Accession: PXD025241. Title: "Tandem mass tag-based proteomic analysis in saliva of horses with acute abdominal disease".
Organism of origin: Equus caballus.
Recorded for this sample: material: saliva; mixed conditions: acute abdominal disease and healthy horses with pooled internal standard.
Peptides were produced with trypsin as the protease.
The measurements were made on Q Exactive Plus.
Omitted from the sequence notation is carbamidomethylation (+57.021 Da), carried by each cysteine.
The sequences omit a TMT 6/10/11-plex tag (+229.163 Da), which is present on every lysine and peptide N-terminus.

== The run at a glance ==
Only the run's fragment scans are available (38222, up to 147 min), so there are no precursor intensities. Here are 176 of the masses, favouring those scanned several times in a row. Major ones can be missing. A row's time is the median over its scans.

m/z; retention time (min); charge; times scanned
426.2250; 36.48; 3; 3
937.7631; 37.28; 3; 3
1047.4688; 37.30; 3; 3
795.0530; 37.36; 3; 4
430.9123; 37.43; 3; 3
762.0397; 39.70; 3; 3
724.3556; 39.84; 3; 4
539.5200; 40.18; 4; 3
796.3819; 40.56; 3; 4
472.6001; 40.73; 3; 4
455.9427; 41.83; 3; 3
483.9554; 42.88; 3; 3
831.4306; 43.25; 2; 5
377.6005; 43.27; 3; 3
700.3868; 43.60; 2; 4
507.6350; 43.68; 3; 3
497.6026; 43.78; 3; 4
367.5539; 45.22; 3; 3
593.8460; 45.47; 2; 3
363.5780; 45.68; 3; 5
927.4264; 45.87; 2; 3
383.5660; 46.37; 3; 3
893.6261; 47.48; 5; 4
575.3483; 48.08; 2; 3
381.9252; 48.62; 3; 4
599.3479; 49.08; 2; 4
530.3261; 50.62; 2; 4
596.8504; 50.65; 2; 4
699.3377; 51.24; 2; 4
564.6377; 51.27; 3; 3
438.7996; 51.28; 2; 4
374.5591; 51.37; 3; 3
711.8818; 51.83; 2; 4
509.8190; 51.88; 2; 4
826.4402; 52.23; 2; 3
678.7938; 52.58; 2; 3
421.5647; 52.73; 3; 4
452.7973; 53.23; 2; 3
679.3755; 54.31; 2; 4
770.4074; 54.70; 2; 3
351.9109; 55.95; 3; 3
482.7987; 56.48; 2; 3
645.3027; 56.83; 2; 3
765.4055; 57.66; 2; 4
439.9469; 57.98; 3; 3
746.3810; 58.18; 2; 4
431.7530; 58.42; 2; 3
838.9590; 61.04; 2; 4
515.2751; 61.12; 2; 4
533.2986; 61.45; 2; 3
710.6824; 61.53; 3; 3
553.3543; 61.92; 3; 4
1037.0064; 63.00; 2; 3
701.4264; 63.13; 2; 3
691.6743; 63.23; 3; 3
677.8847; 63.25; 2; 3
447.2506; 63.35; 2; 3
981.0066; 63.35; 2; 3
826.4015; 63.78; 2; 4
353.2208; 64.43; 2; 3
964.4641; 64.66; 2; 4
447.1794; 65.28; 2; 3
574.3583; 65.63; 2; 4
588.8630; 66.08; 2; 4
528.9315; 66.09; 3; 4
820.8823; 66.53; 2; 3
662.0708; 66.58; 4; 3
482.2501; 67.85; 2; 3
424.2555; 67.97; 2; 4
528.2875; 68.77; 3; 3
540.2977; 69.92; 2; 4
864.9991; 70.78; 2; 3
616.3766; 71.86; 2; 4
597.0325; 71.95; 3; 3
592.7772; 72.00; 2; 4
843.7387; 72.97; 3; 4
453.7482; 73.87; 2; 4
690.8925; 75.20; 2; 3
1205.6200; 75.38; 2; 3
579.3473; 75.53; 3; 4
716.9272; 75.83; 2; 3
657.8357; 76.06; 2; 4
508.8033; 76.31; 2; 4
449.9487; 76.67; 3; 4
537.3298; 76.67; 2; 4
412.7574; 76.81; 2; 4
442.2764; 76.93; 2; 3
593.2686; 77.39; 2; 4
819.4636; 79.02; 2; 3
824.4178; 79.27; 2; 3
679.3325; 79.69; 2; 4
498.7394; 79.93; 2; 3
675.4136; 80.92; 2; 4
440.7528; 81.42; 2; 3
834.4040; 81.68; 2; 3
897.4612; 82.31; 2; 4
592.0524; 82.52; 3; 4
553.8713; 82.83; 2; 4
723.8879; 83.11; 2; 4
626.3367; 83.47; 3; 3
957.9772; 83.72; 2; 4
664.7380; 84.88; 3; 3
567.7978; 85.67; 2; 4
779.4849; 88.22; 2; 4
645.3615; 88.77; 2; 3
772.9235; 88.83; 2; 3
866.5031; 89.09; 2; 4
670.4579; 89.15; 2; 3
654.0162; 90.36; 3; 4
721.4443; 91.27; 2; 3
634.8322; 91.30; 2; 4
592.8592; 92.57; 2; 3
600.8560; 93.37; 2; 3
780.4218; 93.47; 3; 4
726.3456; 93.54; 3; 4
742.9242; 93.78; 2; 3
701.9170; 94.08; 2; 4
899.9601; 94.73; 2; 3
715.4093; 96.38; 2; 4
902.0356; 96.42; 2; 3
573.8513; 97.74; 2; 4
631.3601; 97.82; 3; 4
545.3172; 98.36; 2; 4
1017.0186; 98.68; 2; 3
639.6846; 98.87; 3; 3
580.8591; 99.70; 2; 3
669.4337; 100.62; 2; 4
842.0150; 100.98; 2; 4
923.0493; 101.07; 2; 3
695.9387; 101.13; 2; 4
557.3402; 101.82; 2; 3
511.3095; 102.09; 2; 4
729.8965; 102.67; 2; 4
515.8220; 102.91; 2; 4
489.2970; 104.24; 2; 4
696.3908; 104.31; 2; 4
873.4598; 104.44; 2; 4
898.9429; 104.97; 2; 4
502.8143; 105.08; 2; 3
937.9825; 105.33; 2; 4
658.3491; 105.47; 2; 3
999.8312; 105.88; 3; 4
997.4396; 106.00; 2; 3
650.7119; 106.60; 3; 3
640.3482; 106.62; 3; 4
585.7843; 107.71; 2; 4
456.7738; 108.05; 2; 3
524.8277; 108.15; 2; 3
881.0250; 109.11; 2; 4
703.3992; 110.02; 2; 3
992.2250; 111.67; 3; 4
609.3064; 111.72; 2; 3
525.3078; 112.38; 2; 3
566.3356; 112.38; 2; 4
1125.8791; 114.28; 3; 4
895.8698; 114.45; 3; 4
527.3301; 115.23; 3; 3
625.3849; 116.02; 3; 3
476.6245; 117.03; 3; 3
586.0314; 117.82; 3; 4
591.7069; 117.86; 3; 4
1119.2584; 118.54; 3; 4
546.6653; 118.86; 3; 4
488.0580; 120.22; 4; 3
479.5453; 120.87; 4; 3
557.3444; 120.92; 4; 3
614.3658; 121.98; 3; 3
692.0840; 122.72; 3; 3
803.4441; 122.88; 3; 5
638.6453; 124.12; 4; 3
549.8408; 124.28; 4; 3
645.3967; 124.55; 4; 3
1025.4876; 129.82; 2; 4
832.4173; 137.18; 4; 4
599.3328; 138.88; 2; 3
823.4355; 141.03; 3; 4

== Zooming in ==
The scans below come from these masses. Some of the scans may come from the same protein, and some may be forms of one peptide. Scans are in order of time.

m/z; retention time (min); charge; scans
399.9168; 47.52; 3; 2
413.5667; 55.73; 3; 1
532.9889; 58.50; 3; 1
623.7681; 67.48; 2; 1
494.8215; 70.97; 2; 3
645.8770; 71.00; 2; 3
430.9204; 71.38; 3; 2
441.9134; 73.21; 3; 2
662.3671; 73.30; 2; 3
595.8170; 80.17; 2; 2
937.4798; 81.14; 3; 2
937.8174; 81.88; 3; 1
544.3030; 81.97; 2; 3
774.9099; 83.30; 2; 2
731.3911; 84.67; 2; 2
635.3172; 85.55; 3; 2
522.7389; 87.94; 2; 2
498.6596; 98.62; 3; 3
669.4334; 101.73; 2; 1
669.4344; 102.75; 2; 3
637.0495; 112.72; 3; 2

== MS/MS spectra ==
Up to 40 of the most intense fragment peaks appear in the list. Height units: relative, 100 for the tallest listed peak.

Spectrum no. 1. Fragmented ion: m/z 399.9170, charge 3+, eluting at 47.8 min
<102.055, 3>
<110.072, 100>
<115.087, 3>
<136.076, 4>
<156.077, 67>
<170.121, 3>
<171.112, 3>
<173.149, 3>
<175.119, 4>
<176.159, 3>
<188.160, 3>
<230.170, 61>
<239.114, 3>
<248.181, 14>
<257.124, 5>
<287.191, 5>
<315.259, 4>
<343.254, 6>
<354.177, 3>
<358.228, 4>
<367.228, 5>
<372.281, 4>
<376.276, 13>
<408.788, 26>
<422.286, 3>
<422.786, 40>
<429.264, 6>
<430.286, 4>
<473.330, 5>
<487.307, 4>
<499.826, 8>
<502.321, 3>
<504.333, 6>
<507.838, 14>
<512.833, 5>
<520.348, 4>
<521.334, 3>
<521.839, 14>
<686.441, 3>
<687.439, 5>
Suggested sequence: LSGKPTH
Posterior probability: 0.99
Identified fragments: [(156.077, "y1"), (257.124, "y2"), (354.177, "y3"), (343.254, "b1"), (430.286, "b2"), (487.307, "b3"), (422.786, "b4++"), (521.839, "b6++"), (239.114, "y2-H2O"), (512.833, "b6-H2O++"), (315.259, "a1"), (502.321, "int(SGK)"), (110.072, "Imm-H"), (230.170, "cleaved tag")]

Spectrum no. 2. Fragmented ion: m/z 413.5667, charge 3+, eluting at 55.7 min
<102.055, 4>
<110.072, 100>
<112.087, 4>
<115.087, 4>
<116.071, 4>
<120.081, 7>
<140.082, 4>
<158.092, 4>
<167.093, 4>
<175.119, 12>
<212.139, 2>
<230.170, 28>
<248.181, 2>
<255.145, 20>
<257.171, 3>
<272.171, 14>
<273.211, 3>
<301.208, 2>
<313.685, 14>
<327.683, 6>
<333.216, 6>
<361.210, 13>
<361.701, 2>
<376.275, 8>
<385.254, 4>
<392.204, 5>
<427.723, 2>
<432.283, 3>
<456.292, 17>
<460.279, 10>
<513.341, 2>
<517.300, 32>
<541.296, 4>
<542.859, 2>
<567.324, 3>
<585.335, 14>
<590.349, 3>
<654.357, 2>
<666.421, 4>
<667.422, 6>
Suggested sequence: MVGHEALPR
Posterior probability: 0.99
Identified fragments: [(175.119, "y1"), (272.171, "y2"), (385.254, "y3"), (456.292, "y4"), (585.335, "y5"), (361.701, "y6++"), (361.210, "b1"), (460.279, "b2"), (517.300, "b3"), (654.357, "b4"), (327.683, "b4++"), (392.204, "b5++"), (427.723, "b6++"), (158.092, "y1-NH3"), (255.145, "y2-NH3"), (567.324, "y5-H2O"), (333.216, "a1"), (432.283, "a2"), (102.055, "Imm-E"), (110.072, "Imm-H"), (112.087, "Imm-R-NH3"), (230.170, "cleaved tag")]

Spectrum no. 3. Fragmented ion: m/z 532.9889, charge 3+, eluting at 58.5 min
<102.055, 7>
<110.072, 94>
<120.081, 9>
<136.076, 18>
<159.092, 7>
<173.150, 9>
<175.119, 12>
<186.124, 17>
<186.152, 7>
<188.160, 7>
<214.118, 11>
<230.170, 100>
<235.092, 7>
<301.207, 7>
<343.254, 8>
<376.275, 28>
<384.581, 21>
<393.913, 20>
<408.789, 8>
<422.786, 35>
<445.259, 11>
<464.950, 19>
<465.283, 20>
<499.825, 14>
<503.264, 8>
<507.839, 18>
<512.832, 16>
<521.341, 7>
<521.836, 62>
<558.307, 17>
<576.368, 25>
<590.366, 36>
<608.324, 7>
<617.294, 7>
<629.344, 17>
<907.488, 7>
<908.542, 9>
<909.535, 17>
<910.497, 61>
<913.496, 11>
Suggested sequence: LSGKPTHVNVS
Posterior probability: 0.25
Identified fragments: [(343.254, "b1"), (422.786, "b4++"), (521.836, "b6++"), (590.366, "b7++"), (512.832, "b6-H2O++"), (110.072, "Imm-H"), (230.170, "cleaved tag")]

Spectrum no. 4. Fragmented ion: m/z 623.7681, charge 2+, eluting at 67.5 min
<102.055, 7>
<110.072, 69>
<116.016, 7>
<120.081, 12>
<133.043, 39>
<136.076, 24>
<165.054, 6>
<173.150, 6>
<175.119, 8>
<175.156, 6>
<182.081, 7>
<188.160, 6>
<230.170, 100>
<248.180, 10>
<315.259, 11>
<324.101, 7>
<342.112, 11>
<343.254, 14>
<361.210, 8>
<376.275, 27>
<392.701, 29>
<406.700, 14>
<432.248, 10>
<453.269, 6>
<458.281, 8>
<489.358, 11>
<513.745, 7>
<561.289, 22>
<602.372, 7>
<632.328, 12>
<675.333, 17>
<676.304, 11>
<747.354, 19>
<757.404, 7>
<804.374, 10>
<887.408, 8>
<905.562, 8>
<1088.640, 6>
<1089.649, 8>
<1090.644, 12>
Suggested sequence: MAEADGTCY
Posterior probability: 0.99
Identified fragments: [(182.081, "y1"), (342.112, "y2"), (361.210, "b1"), (432.248, "b2"), (561.289, "b3"), (632.328, "b4"), (747.354, "b5"), (804.374, "b6"), (324.101, "y2-H2O"), (887.408, "b7-H2O"), (102.055, "Imm-E"), (133.043, "Imm-C(cam)"), (136.076, "Imm-Y"), (230.170, "cleaved tag")]

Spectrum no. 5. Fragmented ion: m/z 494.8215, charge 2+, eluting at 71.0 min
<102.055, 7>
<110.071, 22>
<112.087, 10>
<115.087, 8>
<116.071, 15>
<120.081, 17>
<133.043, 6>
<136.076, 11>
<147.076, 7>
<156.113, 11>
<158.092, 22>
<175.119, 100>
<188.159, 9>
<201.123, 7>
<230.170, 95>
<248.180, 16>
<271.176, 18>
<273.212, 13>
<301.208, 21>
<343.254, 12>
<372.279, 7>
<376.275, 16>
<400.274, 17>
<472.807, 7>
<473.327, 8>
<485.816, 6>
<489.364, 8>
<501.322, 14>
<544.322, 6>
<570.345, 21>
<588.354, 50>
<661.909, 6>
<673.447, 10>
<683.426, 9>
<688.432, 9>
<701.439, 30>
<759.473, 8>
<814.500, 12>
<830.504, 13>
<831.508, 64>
Suggested sequence: AVTSLLR
Posterior probability: 0.99
Identified fragments: [(175.119, "y1"), (688.432, "y6"), (301.208, "b1"), (400.274, "b2"), (501.322, "b3"), (588.354, "b4"), (701.439, "b5"), (158.092, "y1-NH3"), (271.176, "y2-NH3"), (570.345, "b4-H2O"), (683.426, "b5-H2O"), (273.212, "a1"), (372.279, "a2"), (473.327, "a3"), (673.447, "a5"), (485.816, "precursor-H2O++"), (201.123, "int(VT)"), (112.087, "Imm-R-NH3"), (230.170, "cleaved tag")]

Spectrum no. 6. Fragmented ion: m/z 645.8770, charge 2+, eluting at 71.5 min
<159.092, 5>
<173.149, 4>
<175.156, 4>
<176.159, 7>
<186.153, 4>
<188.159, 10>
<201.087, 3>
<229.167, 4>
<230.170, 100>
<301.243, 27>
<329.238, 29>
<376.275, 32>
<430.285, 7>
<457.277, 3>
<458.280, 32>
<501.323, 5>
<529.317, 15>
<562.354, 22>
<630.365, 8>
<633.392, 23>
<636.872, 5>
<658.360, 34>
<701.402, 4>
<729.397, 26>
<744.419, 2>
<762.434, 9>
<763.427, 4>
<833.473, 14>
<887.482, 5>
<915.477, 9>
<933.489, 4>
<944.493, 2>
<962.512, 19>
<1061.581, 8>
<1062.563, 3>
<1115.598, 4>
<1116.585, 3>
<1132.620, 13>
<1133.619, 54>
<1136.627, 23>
Suggested sequence: VEAEAWK
Posterior probability: 0.99
Identified fragments: [(376.275, "y1"), (562.354, "y2"), (633.392, "y3"), (762.434, "y4"), (833.473, "y5"), (962.512, "y6"), (329.238, "b1"), (458.280, "b2"), (529.317, "b3"), (658.360, "b4"), (729.397, "b5"), (915.477, "b6"), (744.419, "y4-H2O"), (301.243, "a1"), (430.285, "a2"), (501.323, "a3"), (630.365, "a4"), (701.402, "a5"), (887.482, "a6"), (636.872, "precursor-H2O++"), (201.087, "int(EA)"), (159.092, "Imm-W"), (230.170, "cleaved tag")]

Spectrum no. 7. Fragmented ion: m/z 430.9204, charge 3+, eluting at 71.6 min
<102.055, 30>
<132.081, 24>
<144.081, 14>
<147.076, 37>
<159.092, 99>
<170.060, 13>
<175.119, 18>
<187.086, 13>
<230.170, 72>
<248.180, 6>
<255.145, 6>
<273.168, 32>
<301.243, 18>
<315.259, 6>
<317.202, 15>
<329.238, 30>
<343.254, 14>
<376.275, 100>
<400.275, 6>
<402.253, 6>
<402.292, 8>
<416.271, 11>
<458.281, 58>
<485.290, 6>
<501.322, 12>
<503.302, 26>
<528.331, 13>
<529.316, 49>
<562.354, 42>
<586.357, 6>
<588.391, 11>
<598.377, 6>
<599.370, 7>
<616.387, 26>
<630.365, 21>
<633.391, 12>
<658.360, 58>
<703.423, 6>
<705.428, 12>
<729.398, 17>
Same neutral mass as scan 6, at another charge and at about the same time. Recurring here: scan 6's b1, b2, b3, b4, b5, y1, y2 and y3.
Suggested sequence: VEAEAWK
Posterior probability: 0.99
Identified fragments: [(376.275, "y1"), (562.354, "y2"), (633.391, "y3"), (317.202, "y3++"), (329.238, "b1"), (458.281, "b2"), (529.316, "b3"), (658.360, "b4"), (729.398, "b5"), (273.168, "y2-NH3++"), (301.243, "a1"), (501.322, "a3"), (630.365, "a4"), (102.055, "Imm-E"), (159.092, "Imm-W"), (230.170, "cleaved tag")]

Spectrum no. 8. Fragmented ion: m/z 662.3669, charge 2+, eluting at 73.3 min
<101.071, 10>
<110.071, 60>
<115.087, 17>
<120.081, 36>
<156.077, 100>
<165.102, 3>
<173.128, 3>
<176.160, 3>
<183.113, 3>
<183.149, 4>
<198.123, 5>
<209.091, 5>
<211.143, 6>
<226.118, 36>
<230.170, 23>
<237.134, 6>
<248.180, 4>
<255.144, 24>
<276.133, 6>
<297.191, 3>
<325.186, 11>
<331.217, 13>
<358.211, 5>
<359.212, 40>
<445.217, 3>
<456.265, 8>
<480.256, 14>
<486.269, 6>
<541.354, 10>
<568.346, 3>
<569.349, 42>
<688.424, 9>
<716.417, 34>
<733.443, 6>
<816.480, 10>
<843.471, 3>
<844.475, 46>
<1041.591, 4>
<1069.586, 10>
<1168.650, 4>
Suggested sequence: EPLFQPQVH
Posterior probability: 0.99
Identified fragments: [(156.077, "y1"), (255.144, "y2"), (480.256, "y4"), (359.212, "b1"), (456.265, "b2"), (569.349, "b3"), (716.417, "b4"), (844.475, "b5"), (1069.586, "b7"), (1168.650, "b8"), (237.134, "y2-H2O"), (331.217, "a1"), (541.354, "a3"), (688.424, "a4"), (816.480, "a5"), (1041.591, "a7"), (183.149, "int(PL-CO)"), (198.123, "int(QP-CO)"), (211.143, "int(PL)"), (226.118, "int(QP)"), (276.133, "int(FQ)"), (325.186, "int(PQV)"), (358.211, "int(PLF)"), (486.269, "int(PLFQ)"), (101.071, "Imm-Q"), (110.071, "Imm-H"), (120.081, "Imm-F"), (230.170, "cleaved tag")]

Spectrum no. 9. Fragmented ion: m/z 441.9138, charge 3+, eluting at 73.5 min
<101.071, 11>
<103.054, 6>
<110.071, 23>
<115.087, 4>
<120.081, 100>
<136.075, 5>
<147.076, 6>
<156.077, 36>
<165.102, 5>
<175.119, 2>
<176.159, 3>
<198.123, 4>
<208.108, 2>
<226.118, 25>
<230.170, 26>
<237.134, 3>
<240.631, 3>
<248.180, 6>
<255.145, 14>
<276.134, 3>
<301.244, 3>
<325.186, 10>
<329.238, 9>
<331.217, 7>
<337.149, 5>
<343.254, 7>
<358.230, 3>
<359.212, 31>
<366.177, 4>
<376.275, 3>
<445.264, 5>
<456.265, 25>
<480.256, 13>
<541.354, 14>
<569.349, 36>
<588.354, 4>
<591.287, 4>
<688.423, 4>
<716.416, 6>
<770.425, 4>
The same neutral mass as scan 8, at another charge and at about the same time. The peaks in common include scan 8's b1, b2, b3, b4, y1, y2 and y4.
Suggested sequence: EPLFQPQVH
Posterior probability: 0.99
Identified fragments: [(156.077, "y1"), (255.145, "y2"), (480.256, "y4"), (240.631, "y4++"), (359.212, "b1"), (456.265, "b2"), (569.349, "b3"), (716.416, "b4"), (237.134, "y2-H2O"), (366.177, "y3-NH3"), (591.287, "y5-NH3"), (331.217, "a1"), (541.354, "a3"), (688.423, "a4"), (198.123, "int(QP-CO)"), (226.118, "int(QP)"), (276.134, "int(FQ)"), (325.186, "int(PQV)"), (101.071, "Imm-Q"), (110.071, "Imm-H"), (120.081, "Imm-F"), (230.170, "cleaved tag")]

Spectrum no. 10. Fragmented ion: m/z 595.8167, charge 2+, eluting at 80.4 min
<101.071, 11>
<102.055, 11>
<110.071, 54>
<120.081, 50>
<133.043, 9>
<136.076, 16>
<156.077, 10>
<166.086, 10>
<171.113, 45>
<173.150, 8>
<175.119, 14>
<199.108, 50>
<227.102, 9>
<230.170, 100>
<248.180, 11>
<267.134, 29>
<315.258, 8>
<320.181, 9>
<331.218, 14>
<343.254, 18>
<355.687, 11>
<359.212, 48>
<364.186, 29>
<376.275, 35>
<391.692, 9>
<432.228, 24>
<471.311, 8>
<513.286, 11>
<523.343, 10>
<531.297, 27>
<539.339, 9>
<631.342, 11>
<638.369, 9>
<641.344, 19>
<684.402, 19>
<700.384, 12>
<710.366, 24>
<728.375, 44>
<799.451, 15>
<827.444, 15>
Suggested sequence: EPGQSVPTF
Posterior probability: 0.99
Identified fragments: [(166.086, "y1"), (267.134, "y2"), (364.186, "y3"), (359.212, "b1"), (513.286, "b3"), (641.344, "b4"), (728.375, "b5"), (827.444, "b6"), (710.366, "b5-H2O"), (331.218, "a1"), (700.384, "a5"), (799.451, "a6"), (101.071, "Imm-Q"), (102.055, "Imm-E"), (120.081, "Imm-F"), (230.170, "cleaved tag")]

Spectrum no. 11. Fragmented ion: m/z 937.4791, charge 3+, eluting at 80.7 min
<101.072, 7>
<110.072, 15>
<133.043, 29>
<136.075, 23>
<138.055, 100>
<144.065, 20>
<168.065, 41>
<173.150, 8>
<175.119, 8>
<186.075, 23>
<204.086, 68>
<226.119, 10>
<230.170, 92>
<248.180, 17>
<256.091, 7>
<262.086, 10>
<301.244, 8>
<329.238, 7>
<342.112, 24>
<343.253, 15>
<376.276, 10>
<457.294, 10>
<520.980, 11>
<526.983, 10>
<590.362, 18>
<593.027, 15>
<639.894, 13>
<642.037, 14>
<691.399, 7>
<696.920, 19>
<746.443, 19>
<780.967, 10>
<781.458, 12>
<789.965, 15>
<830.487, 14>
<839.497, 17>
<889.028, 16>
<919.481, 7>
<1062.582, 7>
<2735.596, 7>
Suggested sequence: LSGKPTHVNVSVVM[+15.9949]AEADGTCY at M+1
Posterior probability: 0.90
Identified fragments: [(342.112, "y2"), (343.253, "b1"), (590.362, "b7++"), (639.894, "b8++"), (696.920, "b9++"), (746.443, "b10++"), (789.965, "b11++"), (839.497, "b12++"), (889.028, "b13++"), (1062.582, "b16++"), (780.967, "b11-H2O++"), (781.458, "b11-NH3++"), (830.487, "b12-H2O++"), (110.072, "Imm-H"), (133.043, "Imm-C(cam)"), (136.075, "Imm-Y"), (230.170, "cleaved tag")]

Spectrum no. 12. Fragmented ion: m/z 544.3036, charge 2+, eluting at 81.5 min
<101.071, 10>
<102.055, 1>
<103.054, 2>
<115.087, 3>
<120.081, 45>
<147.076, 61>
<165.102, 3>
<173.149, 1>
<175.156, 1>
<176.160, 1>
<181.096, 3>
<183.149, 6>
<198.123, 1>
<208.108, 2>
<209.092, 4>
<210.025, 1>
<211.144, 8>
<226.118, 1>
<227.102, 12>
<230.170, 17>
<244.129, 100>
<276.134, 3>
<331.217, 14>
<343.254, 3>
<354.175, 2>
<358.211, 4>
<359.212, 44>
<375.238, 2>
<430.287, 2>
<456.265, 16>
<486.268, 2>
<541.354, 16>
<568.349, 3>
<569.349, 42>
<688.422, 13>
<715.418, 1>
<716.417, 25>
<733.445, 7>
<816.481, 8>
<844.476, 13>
Against scan 8, this peptide measures about 236.13 Da lighter. The peaks in common include scan 8's b1, b2, b3, b4 and b5. Moved by the same mass: scan 8's y4 to 244.129 (y2 here).
Suggested sequence: EPLFQPQ
Posterior probability: 0.98
Identified fragments: [(147.076, "y1"), (244.129, "y2"), (359.212, "b1"), (456.265, "b2"), (569.349, "b3"), (716.417, "b4"), (844.476, "b5"), (226.118, "y2-H2O"), (227.102, "y2-NH3"), (354.175, "y3-H2O"), (331.217, "a1"), (541.354, "a3"), (688.422, "a4"), (816.481, "a5"), (183.149, "int(PL-CO)"), (211.144, "int(PL)"), (276.134, "int(FQ)"), (358.211, "int(PLF)"), (486.268, "int(PLFQ)"), (101.071, "Imm-Q"), (102.055, "Imm-E"), (120.081, "Imm-F"), (230.170, "cleaved tag")]

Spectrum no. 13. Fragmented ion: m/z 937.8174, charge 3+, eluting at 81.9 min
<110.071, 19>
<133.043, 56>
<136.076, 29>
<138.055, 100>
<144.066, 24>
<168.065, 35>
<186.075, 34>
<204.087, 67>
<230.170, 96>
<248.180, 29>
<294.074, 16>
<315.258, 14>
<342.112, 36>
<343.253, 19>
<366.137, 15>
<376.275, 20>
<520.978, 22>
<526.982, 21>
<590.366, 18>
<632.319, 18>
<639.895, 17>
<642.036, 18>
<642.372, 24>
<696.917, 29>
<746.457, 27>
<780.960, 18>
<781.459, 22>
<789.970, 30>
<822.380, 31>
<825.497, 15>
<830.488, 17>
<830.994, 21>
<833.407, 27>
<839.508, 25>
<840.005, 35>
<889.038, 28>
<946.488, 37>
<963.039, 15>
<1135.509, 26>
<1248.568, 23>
Suggested sequence: LSGKPTHVNVSVVM[+15.9949]AEADGTCY at M+2
Posterior probability: 0.90
Identified fragments: [(342.112, "y2"), (343.253, "b1"), (590.366, "b7++"), (639.895, "b8++"), (696.917, "b9++"), (746.457, "b10++"), (789.970, "b11++"), (839.508, "b12++"), (889.038, "b13++"), (780.960, "b11-H2O++"), (781.459, "b11-NH3++"), (830.488, "b12-H2O++"), (830.994, "b12-NH3++"), (315.258, "a1"), (110.071, "Imm-H"), (133.043, "Imm-C(cam)"), (136.076, "Imm-Y"), (230.170, "cleaved tag"), (840.005, "b12++ M+1")]

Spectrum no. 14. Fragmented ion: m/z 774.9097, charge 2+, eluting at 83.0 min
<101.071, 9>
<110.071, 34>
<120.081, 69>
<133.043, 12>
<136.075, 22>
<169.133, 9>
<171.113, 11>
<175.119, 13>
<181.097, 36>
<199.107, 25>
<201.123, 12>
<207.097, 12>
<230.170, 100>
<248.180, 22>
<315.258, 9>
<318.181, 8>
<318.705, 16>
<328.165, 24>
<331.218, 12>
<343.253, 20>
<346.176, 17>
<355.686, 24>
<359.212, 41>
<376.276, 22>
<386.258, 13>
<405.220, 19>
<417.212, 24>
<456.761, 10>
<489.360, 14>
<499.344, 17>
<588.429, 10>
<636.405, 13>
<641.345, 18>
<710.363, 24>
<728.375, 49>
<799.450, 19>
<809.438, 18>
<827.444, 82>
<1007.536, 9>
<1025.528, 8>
Against scan 10, the neutral mass is about 358.19 Da heavier. Recurring here: that scan's b1, b4, b5 and b6.
Suggested sequence: EPGQSVPTFAVTS
Posterior probability: 0.99
Identified fragments: [(207.097, "y2"), (359.212, "b1"), (641.345, "b4"), (728.375, "b5"), (827.444, "b6"), (710.363, "b5-H2O"), (809.438, "b6-H2O"), (1007.536, "b8-H2O"), (331.218, "a1"), (799.450, "a6"), (318.181, "int(FAV)"), (328.165, "int(PTF-H2O)"), (346.176, "int(PTF)"), (417.212, "int(PTFA)"), (101.071, "Imm-Q"), (120.081, "Imm-F"), (230.170, "cleaved tag")]

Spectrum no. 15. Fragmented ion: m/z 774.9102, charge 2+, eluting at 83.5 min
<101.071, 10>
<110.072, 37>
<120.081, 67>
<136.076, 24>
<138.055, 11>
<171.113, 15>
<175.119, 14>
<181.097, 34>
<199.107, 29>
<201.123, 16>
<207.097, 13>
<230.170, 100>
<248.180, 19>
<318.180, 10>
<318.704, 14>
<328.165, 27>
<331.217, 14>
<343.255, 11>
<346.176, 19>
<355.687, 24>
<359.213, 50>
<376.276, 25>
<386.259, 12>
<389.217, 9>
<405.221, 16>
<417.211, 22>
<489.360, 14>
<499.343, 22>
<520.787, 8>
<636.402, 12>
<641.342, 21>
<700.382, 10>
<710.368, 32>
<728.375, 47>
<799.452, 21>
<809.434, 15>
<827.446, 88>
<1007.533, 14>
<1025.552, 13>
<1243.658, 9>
The same precursor as scan 14. The peaks in common include that scan's b1, b4, b5, b6 and y2.
Suggested sequence: EPGQSVPTFAVTS
Posterior probability: 0.99
Identified fragments: [(207.097, "y2"), (359.213, "b1"), (641.342, "b4"), (728.375, "b5"), (827.446, "b6"), (1025.552, "b8"), (1243.658, "b10"), (710.368, "b5-H2O"), (809.434, "b6-H2O"), (1007.533, "b8-H2O"), (331.217, "a1"), (700.382, "a5"), (799.452, "a6"), (318.180, "int(FAV)"), (328.165, "int(PTF-H2O)"), (346.176, "int(PTF)"), (417.211, "int(PTFA)"), (101.071, "Imm-Q"), (120.081, "Imm-F"), (230.170, "cleaved tag")]

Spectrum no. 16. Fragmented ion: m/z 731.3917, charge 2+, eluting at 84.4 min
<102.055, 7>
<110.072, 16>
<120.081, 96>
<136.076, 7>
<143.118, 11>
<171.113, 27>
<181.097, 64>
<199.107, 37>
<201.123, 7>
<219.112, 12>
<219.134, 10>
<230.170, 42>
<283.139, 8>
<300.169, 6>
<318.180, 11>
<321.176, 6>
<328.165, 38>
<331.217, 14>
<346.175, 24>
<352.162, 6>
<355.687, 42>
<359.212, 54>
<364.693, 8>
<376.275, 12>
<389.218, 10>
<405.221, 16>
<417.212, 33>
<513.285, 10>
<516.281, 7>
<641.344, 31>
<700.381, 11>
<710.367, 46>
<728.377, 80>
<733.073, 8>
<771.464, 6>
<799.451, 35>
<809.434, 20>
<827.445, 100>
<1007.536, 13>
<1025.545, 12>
Against scan 14, this peptide measures about 87.04 Da lighter. Shared peaks include scan 14's b1, b4, b5 and b6.
Suggested sequence: EPGQSVPTFAVT
Posterior probability: 0.99
Identified fragments: [(219.134, "y2"), (359.212, "b1"), (513.285, "b3"), (641.344, "b4"), (728.377, "b5"), (827.445, "b6"), (1025.545, "b8"), (102.055, "y1-H2O"), (201.123, "y2-H2O"), (710.367, "b5-H2O"), (809.434, "b6-H2O"), (1007.536, "b8-H2O"), (331.217, "a1"), (700.381, "a5"), (799.451, "a6"), (143.118, "int(AV-CO)"), (171.113, "int(AV)"), (181.097, "int(PT-H2O)"), (199.107, "int(PT)"), (219.112, "int(FA)"), (283.139, "int(PGQ)"), (318.180, "int(FAV)"), (328.165, "int(PTF-H2O)"), (346.175, "int(PTF)"), (417.212, "int(PTFA)"), (516.281, "int(PTFAV)"), (120.081, "Imm-F"), (230.170, "cleaved tag")]

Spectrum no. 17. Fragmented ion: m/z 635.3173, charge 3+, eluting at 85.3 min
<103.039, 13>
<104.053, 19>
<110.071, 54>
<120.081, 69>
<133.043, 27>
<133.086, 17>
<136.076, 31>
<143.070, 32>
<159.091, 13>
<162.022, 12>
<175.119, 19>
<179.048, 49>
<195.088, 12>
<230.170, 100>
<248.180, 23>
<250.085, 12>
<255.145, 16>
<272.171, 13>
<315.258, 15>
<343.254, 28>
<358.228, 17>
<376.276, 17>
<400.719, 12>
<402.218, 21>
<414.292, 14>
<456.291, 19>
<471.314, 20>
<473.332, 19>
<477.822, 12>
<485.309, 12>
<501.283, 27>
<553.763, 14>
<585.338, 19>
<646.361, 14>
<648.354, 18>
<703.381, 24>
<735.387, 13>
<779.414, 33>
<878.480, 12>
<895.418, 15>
Compared with scan 2, the neutral mass is about 665.25 Da heavier. The peaks in common include scan 2's y1, y2, y4 and y5.
Suggested sequence: GDVFSCMVGHEALPR
Posterior probability: 0.99
Identified fragments: [(175.119, "y1"), (272.171, "y2"), (456.291, "y4"), (585.338, "y5"), (779.414, "y7"), (878.480, "y8"), (402.218, "b2"), (501.283, "b3"), (648.354, "b4"), (735.387, "b5"), (895.418, "b6"), (255.145, "y2-NH3"), (104.053, "Imm-M"), (110.071, "Imm-H"), (120.081, "Imm-F"), (133.043, "Imm-C(cam)"), (230.170, "cleaved tag")]

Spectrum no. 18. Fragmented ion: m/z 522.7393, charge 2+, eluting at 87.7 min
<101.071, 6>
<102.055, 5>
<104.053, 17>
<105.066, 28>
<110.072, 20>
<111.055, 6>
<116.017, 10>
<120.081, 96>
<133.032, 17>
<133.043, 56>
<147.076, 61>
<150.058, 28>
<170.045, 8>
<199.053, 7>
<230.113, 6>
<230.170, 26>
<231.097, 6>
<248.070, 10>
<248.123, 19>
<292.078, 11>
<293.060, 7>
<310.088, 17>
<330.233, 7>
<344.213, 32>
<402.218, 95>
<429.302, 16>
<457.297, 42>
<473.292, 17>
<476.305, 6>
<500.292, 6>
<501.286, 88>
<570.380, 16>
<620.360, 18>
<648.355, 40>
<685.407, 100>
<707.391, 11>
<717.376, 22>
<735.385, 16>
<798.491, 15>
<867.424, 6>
Against scan 17, the neutral mass is about 859.47 Da lighter. Shared peaks include that scan's b2, b3, b4 and b5.
Suggested sequence: GDVFSCM
Posterior probability: 0.98
Identified fragments: [(150.058, "y1"), (310.088, "y2"), (402.218, "b2"), (501.286, "b3"), (648.355, "b4"), (735.385, "b5"), (292.078, "y2-H2O"), (717.376, "b5-H2O"), (473.292, "a3"), (620.360, "a4"), (707.391, "a5"), (248.070, "int(SC)"), (104.053, "Imm-M"), (120.081, "Imm-F"), (133.043, "Imm-C(cam)"), (230.170, "cleaved tag")]

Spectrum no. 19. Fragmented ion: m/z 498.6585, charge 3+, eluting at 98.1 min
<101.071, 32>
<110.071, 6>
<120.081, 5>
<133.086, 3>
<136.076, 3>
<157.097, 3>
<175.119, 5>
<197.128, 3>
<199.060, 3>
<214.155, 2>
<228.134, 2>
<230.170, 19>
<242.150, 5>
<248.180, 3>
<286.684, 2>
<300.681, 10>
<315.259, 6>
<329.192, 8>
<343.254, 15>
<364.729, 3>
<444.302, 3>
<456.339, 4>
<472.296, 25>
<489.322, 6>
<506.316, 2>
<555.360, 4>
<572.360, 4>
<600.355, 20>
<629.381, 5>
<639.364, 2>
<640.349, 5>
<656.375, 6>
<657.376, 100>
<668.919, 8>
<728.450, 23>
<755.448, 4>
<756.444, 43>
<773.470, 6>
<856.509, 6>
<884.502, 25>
Suggested sequence: YLVFKPLR
Posterior probability: 0.45
Identified fragments: [(175.119, "y1"), (506.316, "b2"), (555.360, "b5++"), (120.081, "Imm-F"), (136.076, "Imm-Y"), (230.170, "cleaved tag")]

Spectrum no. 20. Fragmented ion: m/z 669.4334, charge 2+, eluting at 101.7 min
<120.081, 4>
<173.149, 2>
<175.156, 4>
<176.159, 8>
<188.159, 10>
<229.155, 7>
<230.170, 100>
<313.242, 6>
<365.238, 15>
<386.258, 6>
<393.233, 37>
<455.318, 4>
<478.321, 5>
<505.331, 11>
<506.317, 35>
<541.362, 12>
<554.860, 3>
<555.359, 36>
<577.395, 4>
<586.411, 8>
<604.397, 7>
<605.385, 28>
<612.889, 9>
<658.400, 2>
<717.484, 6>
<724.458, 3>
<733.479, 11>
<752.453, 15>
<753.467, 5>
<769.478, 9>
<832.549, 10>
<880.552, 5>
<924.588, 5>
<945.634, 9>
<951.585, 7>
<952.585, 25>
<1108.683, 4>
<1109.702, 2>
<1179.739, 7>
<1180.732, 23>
Suggested sequence: YLVFKPL
Posterior probability: 0.98
Identified fragments: [(229.155, "y2"), (586.411, "y3"), (733.479, "y4"), (832.549, "y5"), (945.634, "y6"), (393.233, "b1"), (506.317, "b2"), (605.385, "b3"), (752.453, "b4"), (1109.702, "b5"), (555.359, "b5++"), (365.238, "a1"), (478.321, "a2"), (577.395, "a3"), (724.458, "a4"), (455.318, "int(KP)"), (505.331, "int(FK)"), (604.397, "int(VFK)"), (717.484, "int(LVFK)"), (120.081, "Imm-F"), (230.170, "cleaved tag")]

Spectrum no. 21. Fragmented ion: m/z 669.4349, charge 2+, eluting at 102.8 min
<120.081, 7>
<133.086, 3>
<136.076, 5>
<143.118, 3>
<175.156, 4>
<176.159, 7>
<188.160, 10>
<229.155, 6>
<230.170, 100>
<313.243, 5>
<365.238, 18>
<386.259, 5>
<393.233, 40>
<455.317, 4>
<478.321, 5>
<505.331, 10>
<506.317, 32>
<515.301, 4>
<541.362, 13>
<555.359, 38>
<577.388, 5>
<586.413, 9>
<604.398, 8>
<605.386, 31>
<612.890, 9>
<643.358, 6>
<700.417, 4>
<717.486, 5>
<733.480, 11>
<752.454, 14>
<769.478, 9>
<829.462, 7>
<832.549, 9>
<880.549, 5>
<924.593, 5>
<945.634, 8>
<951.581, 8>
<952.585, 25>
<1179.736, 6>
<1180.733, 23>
The same precursor as scan 20. The peaks in common include that scan's b3, b4, b5++, y2, y3, y4, y5 and y6.
Suggested sequence: YLVFKPL
Posterior probability: 0.98
Identified fragments: [(229.155, "y2"), (586.413, "y3"), (733.480, "y4"), (832.549, "y5"), (945.634, "y6"), (393.233, "b1"), (506.317, "b2"), (605.386, "b3"), (752.454, "b4"), (555.359, "b5++"), (365.238, "a1"), (478.321, "a2"), (577.388, "a3"), (455.317, "int(KP)"), (505.331, "int(FK)"), (604.398, "int(VFK)"), (717.486, "int(LVFK)"), (120.081, "Imm-F"), (136.076, "Imm-Y"), (230.170, "cleaved tag")]

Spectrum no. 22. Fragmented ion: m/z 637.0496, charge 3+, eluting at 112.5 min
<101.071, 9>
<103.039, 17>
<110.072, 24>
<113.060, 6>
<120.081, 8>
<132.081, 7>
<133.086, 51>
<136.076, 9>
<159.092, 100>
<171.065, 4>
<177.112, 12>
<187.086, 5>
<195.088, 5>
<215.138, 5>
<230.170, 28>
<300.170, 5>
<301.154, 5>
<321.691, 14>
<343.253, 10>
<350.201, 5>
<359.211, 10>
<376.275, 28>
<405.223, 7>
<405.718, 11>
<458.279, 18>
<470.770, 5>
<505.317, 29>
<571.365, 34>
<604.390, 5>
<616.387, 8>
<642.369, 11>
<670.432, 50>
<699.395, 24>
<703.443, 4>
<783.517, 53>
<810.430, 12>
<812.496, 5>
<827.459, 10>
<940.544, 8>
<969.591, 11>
Suggested sequence: EVLVLWLQGHEK
Posterior probability: 0.99
Identified fragments: [(376.275, "y1"), (505.317, "y2"), (642.369, "y3"), (321.691, "y3++"), (699.395, "y4"), (350.201, "y4++"), (827.459, "y5"), (940.544, "y6"), (470.770, "y6++"), (359.211, "b1"), (458.279, "b2"), (571.365, "b3"), (670.432, "b4"), (783.517, "b5"), (969.591, "b6"), (810.430, "y5-NH3"), (405.223, "y5-H2O++"), (405.718, "y5-NH3++"), (195.088, "int(GH)"), (300.170, "int(LW)"), (101.071, "Imm-Q"), (110.072, "Imm-H"), (159.092, "Imm-W"), (230.170, "cleaved tag")]

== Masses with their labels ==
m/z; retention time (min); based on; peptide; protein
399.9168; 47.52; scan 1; LSGKPTH; Ig-like domain-containing protein (H9GZV1)
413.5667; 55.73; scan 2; MVGHEALPR; Ig-like domain-containing protein (H9GZV1)
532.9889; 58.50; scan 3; LSGKPTHVNVS (only a guess); Ig-like domain-containing protein (H9GZV1), if the peptide is right
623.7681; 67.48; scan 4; MAEADGTCY; Ig-like domain-containing protein (H9GZV1)
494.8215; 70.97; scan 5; AVTSLLR; Ig-like domain-containing protein (H9GZV1)
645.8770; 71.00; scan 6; VEAEAWK; Ig-like domain-containing protein (H9GZV1)
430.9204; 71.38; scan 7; VEAEAWK; Ig-like domain-containing protein (H9GZV1)
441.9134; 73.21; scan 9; EPLFQPQVH; Ig-like domain-containing protein (H9GZV1)
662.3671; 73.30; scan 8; EPLFQPQVH; Ig-like domain-containing protein (H9GZV1)
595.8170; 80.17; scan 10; EPGQSVPTF; Ig-like domain-containing protein (H9GZV1)
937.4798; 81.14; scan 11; LSGKPTHVNVSVVM[+15.9949]AEADGTCY at M+1; Ig-like domain-containing protein (H9GZV1)
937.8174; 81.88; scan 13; LSGKPTHVNVSVVM[+15.9949]AEADGTCY at M+2; Ig-like domain-containing protein (H9GZV1)
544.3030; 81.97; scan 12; EPLFQPQ; Ig-like domain-containing protein (H9GZV1)
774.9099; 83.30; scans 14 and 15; EPGQSVPTFAVTS; Ig-like domain-containing protein (H9GZV1)
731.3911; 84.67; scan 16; EPGQSVPTFAVT; Ig-like domain-containing protein (H9GZV1)
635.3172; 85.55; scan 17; GDVFSCMVGHEALPR; Ig-like domain-containing protein (H9GZV1)
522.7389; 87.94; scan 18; GDVFSCM; Ig-like domain-containing protein (H9GZV1)
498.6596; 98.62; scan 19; YLVFKPLR (only a guess); Ig-like domain-containing protein (H9GZV1), if the peptide is right
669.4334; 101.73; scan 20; YLVFKPL; Ig-like domain-containing protein (H9GZV1)
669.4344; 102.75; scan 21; YLVFKPL; Ig-like domain-containing protein (H9GZV1)
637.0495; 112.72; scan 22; EVLVLWLQGHEK; Ig-like domain-containing protein (H9GZV1)

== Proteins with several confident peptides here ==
- Scans 1, 2, 4, 5, 6, 7, 8, 9, 10, 11, 12, 13, 14, 15, 16, 17, 18, 20, 21 and 22: 15 peptides of Ig-like domain-containing protein (H9GZV1). These scans cover residues 232-240, 268-279, 285-291, 293-315, 317-331 and 341-362 of its 362 residues. Scans 3 and 19 may belong here too.